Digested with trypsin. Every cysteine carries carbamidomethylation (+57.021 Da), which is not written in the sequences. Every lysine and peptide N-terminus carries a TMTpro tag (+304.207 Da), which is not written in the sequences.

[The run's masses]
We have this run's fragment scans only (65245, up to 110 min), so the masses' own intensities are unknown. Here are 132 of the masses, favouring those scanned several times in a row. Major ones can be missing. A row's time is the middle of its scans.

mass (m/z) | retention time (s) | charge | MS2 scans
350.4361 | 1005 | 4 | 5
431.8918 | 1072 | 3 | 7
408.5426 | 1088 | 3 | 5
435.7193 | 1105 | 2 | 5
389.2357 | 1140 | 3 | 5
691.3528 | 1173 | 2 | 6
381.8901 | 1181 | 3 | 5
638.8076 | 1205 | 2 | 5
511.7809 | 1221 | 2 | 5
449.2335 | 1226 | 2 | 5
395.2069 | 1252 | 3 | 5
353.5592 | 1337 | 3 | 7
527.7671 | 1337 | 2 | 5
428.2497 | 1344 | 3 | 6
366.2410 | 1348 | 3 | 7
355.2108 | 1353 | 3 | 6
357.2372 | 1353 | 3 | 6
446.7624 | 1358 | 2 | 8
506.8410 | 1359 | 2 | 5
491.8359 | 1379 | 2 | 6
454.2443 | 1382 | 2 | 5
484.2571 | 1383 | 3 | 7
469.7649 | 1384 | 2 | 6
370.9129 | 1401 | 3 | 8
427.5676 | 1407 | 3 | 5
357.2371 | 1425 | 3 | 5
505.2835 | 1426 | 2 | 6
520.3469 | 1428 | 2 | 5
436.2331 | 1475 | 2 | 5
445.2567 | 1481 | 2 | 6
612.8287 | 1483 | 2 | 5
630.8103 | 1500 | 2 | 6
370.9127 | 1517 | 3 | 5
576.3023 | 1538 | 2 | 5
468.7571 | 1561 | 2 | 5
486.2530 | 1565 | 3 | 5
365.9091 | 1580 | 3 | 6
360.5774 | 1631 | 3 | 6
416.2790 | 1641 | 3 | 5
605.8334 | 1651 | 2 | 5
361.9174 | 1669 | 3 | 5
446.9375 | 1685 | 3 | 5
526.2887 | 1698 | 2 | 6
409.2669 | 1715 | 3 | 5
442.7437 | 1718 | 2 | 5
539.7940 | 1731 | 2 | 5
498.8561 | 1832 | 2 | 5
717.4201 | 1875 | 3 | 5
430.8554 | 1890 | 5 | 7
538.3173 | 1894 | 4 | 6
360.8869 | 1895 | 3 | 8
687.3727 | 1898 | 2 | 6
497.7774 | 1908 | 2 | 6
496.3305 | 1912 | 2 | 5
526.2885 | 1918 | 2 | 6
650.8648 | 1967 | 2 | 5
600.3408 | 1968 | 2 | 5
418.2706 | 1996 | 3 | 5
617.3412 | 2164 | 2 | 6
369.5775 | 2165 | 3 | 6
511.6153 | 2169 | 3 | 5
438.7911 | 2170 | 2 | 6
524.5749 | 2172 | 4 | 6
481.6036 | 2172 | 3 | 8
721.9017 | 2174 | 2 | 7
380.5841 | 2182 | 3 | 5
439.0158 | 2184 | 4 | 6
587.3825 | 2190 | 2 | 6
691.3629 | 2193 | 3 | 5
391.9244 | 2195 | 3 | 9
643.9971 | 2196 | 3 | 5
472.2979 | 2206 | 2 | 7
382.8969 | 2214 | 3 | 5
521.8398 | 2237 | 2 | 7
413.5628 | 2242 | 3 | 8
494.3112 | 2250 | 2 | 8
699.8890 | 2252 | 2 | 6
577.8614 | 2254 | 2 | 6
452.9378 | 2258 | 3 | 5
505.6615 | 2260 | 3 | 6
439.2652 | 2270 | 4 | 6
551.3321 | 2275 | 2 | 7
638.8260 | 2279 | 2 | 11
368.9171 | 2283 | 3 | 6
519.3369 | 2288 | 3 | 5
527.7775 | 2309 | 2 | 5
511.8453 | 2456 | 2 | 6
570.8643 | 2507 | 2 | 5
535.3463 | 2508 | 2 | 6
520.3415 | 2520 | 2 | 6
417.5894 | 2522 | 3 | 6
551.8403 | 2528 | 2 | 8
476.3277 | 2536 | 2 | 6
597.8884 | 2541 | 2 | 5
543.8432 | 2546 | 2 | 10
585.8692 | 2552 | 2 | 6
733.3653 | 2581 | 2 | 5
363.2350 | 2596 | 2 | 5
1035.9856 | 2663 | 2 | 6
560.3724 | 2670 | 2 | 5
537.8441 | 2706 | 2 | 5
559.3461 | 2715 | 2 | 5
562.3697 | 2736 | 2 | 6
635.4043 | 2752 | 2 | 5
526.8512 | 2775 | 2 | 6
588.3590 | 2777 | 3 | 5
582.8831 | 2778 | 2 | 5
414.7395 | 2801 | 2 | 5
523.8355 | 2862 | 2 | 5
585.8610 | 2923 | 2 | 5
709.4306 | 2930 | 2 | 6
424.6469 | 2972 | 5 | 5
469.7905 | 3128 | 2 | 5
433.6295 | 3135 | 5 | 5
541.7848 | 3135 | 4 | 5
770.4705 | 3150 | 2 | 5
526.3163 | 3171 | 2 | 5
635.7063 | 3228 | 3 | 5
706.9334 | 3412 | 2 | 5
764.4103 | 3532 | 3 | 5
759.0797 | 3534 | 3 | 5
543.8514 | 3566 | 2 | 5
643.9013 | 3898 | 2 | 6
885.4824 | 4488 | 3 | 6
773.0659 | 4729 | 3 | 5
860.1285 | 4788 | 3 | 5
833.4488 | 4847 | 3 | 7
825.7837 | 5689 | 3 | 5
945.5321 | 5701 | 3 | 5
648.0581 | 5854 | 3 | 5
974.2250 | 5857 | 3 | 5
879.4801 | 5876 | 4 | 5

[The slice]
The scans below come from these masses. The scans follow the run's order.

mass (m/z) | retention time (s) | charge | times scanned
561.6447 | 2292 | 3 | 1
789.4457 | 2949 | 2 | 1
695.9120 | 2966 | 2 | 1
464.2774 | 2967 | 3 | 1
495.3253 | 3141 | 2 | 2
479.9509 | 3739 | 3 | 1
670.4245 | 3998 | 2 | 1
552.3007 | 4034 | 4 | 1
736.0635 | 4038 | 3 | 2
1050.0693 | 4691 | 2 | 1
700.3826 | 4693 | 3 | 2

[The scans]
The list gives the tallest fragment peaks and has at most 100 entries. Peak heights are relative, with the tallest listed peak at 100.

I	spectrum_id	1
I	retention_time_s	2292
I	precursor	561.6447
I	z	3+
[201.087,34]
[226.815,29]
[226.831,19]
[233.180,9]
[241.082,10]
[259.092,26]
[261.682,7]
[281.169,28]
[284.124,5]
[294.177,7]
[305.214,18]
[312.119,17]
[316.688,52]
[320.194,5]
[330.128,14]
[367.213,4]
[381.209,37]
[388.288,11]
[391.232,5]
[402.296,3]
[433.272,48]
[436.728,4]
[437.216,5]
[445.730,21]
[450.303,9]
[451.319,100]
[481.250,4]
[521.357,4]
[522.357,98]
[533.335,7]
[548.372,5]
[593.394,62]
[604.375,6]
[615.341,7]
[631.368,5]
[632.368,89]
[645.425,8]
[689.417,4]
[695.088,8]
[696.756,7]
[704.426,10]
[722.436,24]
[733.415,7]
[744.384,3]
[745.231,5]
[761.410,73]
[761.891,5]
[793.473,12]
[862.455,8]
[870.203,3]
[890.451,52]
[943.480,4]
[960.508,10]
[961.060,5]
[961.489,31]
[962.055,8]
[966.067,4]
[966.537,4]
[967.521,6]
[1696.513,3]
ID: QQAEEAEAAK [confident, 99%]
Fragment assignments:
ion	m/z
y1	451.319
y2	522.357
y2++	261.682
y3	593.394
y4	722.436
y5	793.473
b1	433.272
b3	632.368
b4	761.410
b5	890.451
b6	961.489
y4-H2O	704.426
b3-NH3	615.341
b4-NH3	744.384
b6-H2O	943.480
a2	533.335
a3	604.375
a4	733.415
a5	862.455
AE internal	201.087
EE-H2O internal	241.082
EE internal	259.092
AEE-H2O internal	312.119
AEE internal	330.128
cleaved tag	305.214

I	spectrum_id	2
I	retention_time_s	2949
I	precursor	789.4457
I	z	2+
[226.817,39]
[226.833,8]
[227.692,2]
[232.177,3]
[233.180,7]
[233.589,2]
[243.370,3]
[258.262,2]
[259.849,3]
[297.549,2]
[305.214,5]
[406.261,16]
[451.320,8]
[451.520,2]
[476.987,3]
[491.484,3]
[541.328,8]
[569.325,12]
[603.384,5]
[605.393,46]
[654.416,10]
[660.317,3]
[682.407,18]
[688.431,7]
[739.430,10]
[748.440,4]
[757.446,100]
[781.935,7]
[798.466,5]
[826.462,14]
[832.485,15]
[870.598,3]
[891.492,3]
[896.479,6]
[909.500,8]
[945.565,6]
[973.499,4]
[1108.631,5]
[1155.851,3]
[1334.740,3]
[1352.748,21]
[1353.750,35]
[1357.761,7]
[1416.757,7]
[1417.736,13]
ID: TYIGSM[Oxidation]PGK [confident, 99%]
Fragment assignments:
ion	m/z
y1	451.320
y3	605.393
y6	896.479
b1	406.261
b2	569.325
b3	682.407
b4	739.430
b5	826.462
b6	973.499
y4-CH4SO	688.431
y6-CH4SO	832.485
y7-CH4SO	945.565
y8-CH4SO	1108.631
b6-CH4SO	909.500
a2	541.328
a3	654.416
a5	798.466
prec-CH4SO++	757.446
cleaved tag	305.214

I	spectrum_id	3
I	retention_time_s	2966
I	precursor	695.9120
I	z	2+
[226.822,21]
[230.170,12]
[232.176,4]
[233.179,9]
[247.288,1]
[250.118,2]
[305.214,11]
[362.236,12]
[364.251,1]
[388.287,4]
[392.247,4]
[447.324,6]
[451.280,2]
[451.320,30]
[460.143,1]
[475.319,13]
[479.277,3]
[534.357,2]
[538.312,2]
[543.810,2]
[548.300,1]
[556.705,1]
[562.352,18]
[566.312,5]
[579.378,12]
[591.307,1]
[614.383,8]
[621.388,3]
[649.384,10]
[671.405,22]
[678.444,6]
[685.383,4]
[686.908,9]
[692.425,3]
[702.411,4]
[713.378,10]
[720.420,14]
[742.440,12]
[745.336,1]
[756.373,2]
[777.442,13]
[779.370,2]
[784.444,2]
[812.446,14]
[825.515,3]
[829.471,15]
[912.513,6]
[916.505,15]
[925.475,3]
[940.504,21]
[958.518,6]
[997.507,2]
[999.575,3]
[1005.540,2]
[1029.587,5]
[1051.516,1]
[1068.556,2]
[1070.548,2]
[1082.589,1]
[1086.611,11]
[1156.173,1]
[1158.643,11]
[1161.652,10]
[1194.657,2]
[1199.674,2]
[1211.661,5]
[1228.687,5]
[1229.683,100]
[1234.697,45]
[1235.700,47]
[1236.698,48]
ID: GLSSAGYK [confident, 99%]
Fragment assignments:
ion	m/z
y1	451.320
y2	614.383
y3	671.405
y4	742.440
y5	829.471
y6	916.505
y7	1029.587
b1	362.236
b2	475.319
b3	562.352
b4	649.384
b5	720.420
b6	777.442
b7	940.504
y5-NH3	812.446
b5-H2O	702.411
a2	447.324
a3	534.357
a4	621.388
a5	692.425
a7	912.513
prec-H2O++	686.908
cleaved tag	305.214

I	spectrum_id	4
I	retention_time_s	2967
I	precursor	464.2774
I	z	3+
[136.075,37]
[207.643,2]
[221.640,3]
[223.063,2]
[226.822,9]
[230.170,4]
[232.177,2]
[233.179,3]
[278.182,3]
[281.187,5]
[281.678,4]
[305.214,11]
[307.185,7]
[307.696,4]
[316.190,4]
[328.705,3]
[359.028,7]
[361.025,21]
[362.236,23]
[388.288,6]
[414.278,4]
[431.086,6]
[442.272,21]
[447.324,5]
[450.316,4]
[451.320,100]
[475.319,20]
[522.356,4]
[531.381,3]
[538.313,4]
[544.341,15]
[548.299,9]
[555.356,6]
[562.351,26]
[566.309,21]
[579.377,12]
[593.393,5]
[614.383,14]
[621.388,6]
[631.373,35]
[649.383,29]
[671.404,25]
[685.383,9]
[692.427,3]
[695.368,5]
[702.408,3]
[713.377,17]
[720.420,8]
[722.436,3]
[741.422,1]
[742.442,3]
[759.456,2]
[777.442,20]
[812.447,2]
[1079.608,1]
The same neutral mass as scan 3, in a different charge state and at about the same time. Recurring here: that scan's b3, b4, b5, b6, y1, y2, y3 and y4.
ID: GLSSAGYK [confident, 99%]
Fragment assignments:
ion	m/z
y1	451.320
y2	614.383
y2++	307.696
y3	671.404
y4	742.442
b1	362.236
b2	475.319
b3	562.351
b4	649.383
b5	720.420
b6	777.442
y5-NH3	812.447
b3-H2O	544.341
b4-H2O	631.373
b5-H2O	702.408
a2	447.324
a4	621.388
a5	692.427
Imm-Y	136.075
cleaved tag	305.214

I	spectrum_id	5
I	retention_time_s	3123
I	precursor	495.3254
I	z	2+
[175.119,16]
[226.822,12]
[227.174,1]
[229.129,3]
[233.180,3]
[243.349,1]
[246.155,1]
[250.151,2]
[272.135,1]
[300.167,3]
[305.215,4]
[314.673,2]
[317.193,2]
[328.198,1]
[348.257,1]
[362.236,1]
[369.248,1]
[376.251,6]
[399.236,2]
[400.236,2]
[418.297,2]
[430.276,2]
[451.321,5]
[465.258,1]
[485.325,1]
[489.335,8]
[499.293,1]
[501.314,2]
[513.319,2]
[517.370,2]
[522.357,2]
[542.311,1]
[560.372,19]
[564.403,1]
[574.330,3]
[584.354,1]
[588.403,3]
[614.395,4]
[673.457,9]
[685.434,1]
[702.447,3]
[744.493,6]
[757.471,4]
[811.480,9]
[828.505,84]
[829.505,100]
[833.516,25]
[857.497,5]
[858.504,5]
ID: ALAIAAR [confident, 99%]
Fragment assignments:
ion	m/z
y1	175.119
y2	246.155
y3	317.193
y4	430.276
y5	501.314
y6	614.395
b1	376.251
b2	489.335
b3	560.372
b4	673.457
b5	744.493
y2-NH3	229.129
y3-NH3	300.167
a1	348.257
LAIA internal	369.248
cleaved tag	305.215

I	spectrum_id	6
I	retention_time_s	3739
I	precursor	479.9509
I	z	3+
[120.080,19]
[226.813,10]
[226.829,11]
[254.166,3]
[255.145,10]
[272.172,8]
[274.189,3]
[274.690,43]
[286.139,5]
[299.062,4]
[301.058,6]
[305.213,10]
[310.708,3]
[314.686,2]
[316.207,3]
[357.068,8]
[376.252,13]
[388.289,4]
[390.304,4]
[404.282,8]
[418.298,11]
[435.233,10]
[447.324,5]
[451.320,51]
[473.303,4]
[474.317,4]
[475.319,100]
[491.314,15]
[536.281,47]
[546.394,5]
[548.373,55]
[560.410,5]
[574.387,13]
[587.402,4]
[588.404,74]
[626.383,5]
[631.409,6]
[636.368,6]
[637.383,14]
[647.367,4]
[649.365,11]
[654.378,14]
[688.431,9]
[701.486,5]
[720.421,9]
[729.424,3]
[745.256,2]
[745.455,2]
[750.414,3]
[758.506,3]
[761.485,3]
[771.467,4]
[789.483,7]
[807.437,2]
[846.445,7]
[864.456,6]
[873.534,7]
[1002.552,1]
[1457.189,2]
ID: IGVGGTITYPR [confident, 99%]
Fragment assignments:
ion	m/z
y2	272.172
y3	435.233
y4	536.281
y5	649.365
y6	750.414
y7	807.437
y8	864.456
b1	418.298
b2	475.319
b3	574.387
b4	631.409
b5	688.431
b6	789.483
y2-NH3	255.145
y8-H2O	846.445
b6-H2O	771.467
a1	390.304
a2	447.324
a3	546.394
a6	761.485
cleaved tag	305.213

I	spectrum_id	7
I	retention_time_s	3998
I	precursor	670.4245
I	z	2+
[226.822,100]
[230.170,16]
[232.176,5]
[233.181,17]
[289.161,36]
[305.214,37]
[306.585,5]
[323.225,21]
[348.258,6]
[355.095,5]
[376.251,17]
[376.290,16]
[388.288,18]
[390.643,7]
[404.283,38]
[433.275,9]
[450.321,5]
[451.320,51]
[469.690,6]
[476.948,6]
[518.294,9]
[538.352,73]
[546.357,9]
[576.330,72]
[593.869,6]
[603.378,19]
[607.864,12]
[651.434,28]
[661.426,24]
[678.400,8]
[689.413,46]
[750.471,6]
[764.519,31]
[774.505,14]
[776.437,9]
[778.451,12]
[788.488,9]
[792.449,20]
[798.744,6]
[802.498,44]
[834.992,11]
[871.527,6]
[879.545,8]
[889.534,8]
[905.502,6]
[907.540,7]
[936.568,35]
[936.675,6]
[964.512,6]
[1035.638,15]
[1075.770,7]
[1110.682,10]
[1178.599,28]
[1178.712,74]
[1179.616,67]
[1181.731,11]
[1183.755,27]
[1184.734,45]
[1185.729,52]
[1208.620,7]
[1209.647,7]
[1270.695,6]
ID: VGDLISK [confident, 99%]
Fragment assignments:
ion	m/z
y1	451.320
y2	538.352
y3	651.434
y4	764.519
y5	879.545
y6	936.568
b1	404.283
b3	576.330
b4	689.413
b5	802.498
b6	889.534
b6-H2O	871.527
a1	376.290
a5	774.505
prec-H2O++	661.426
cleaved tag	305.214

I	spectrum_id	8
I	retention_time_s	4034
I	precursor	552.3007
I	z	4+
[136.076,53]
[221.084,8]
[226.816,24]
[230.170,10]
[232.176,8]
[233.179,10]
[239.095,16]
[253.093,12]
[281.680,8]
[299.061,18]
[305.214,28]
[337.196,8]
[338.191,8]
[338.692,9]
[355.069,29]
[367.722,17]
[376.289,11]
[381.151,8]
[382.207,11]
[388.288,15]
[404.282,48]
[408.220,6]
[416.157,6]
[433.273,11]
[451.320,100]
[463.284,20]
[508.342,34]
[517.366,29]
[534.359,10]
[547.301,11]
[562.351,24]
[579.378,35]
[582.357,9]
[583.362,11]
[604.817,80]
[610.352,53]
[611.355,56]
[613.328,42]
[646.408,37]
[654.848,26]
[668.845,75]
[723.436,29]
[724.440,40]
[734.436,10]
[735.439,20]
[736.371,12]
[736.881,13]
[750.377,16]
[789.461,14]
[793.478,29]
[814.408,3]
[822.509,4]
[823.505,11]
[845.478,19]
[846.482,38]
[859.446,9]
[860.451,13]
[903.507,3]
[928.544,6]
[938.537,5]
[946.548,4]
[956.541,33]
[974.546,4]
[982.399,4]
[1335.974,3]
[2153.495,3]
ID: VLEFYHDQYQQK [confident, 99%]
Fragment assignments:
ion	m/z
y1	451.320
y2	579.378
b1	404.282
b2	517.366
b3	646.408
b4	793.478
b5	956.541
b6++	547.301
b7++	604.817
b8++	668.845
b9++	750.377
b10++	814.408
y2-NH3	562.351
y2-NH3++	281.680
b5-H2O	938.537
a1	376.289
a5	928.544
HD internal	253.093
HDQ internal	381.151
YHD internal	416.157
Imm-Y	136.076
cleaved tag	305.214

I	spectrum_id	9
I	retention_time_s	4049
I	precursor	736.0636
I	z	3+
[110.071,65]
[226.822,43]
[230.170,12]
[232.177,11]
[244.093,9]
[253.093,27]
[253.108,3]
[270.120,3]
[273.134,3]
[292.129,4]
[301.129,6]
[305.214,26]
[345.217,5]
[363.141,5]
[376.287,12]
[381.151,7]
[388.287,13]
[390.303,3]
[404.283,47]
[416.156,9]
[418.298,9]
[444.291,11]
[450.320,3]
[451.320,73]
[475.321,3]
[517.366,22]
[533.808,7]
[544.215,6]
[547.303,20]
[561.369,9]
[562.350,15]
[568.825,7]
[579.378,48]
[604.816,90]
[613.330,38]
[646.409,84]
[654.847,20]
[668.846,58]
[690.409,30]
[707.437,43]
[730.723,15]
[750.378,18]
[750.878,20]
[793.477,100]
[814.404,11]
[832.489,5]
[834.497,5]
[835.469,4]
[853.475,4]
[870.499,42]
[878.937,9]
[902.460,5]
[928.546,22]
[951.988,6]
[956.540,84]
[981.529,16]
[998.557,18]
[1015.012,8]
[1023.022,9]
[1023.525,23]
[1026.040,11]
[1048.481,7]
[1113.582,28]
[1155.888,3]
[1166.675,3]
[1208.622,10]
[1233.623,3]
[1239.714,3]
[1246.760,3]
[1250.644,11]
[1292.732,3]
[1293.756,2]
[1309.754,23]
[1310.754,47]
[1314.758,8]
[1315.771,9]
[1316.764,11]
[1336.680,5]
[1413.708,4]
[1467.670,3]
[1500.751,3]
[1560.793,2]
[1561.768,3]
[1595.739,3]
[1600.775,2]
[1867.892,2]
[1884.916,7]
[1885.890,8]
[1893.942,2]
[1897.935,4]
The same neutral mass as scan 8, at another charge and at about the same time. Shared peaks include scan 8's b5, b6++, b7++, b8++, b9++, b10++, y1 and y2.
ID: VLEFYHDQYQQK [confident, 99%]
Fragment assignments:
ion	m/z
y1	451.320
y2	579.378
y3	707.437
y4	870.499
y5	998.557
y6	1113.582
y7	1250.644
y8	1413.708
b1	404.283
b2	517.366
b3	646.409
b4	793.477
b5	956.540
b6++	547.303
b7	1208.622
b7++	604.816
b8	1336.680
b8++	668.846
b9++	750.378
b10++	814.404
y2-H2O	561.369
y2-NH3	562.350
y3-NH3	690.409
y4-NH3	853.475
y5-NH3	981.529
y7-NH3	1233.623
a1	376.287
a5	928.546
DQ internal	244.093
HD internal	253.093
YH-CO internal	273.134
QY internal	292.129
YH internal	301.129
HDQ internal	381.151
YHD internal	416.156
YHDQ internal	544.215
Imm-H	110.071
cleaved tag	305.214
b9++ 13C	750.878

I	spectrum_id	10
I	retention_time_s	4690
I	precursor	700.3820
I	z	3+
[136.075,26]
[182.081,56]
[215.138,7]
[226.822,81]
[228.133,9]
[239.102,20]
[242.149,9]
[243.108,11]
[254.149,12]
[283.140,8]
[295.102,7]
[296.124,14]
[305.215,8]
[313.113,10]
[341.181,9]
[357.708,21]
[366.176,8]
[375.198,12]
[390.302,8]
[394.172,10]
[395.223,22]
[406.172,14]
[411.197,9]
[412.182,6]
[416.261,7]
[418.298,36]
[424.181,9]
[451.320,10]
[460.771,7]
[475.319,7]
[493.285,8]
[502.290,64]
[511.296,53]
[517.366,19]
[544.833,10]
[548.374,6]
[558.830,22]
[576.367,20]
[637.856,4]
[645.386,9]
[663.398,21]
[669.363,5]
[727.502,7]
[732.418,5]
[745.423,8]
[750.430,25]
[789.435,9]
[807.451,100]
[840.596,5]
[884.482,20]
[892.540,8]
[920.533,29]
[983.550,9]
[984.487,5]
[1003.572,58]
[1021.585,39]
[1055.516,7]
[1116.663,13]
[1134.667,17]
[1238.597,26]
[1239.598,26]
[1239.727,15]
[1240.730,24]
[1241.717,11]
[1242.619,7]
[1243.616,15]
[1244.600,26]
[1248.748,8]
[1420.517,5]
ID: LGTSSGITIIQGGSVQGGY [confident, 99%]
Fragment assignments:
ion	m/z
y1	182.081
y2	239.102
y3	296.124
y4	424.181
b1	418.298
b2	475.319
b3	576.367
b4	663.398
b5	750.430
b6	807.451
b7	920.533
b8	1021.585
b9	1134.667
y4-H2O	406.172
b4-H2O	645.386
b5-H2O	732.418
b6-H2O	789.435
b8-H2O	1003.572
b9-H2O	1116.663
a1	390.302
a3	548.374
a7	892.540
IT internal	215.138
VQ internal	228.133
IQ internal	242.149
QGG internal	243.108
Imm-Y	136.075
cleaved tag	305.215

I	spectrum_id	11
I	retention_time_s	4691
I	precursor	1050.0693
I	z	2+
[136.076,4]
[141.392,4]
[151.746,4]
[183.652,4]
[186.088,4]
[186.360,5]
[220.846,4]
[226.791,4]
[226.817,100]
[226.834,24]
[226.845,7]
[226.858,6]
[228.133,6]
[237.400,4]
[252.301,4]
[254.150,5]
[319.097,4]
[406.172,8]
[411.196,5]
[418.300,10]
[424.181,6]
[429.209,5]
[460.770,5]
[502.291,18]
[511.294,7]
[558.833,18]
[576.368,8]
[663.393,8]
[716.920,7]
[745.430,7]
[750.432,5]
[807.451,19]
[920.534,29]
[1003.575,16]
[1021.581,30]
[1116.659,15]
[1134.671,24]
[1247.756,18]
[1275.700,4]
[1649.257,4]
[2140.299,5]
Same neutral mass as scan 10, in a different charge state and at about the same time. The peaks in common include scan 10's b3, b4, b5, b6, b7, b8, b9 and y4.
ID: LGTSSGITIIQGGSVQGGY [confident, 99%]
Fragment assignments:
ion	m/z
y4	424.181
b1	418.300
b3	576.368
b4	663.393
b5	750.432
b6	807.451
b7	920.534
b8	1021.581
b9	1134.671
b10	1247.756
y4-H2O	406.172
b8-H2O	1003.575
b9-H2O	1116.659
QG internal	186.088
VQ internal	228.133
Imm-Y	136.076

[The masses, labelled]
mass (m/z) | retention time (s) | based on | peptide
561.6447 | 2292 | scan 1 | QQAEEAEAAK
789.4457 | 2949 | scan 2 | TYIGSM[Oxidation]PGK
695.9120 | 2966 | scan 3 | GLSSAGYK
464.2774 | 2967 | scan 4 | GLSSAGYK
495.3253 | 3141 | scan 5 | ALAIAAR
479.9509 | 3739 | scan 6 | IGVGGTITYPR
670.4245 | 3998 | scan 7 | VGDLISK
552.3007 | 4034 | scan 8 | VLEFYHDQYQQK
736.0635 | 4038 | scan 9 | VLEFYHDQYQQK
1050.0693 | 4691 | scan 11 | LGTSSGITIIQGGSVQGGY
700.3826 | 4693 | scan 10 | LGTSSGITIIQGGSVQGGY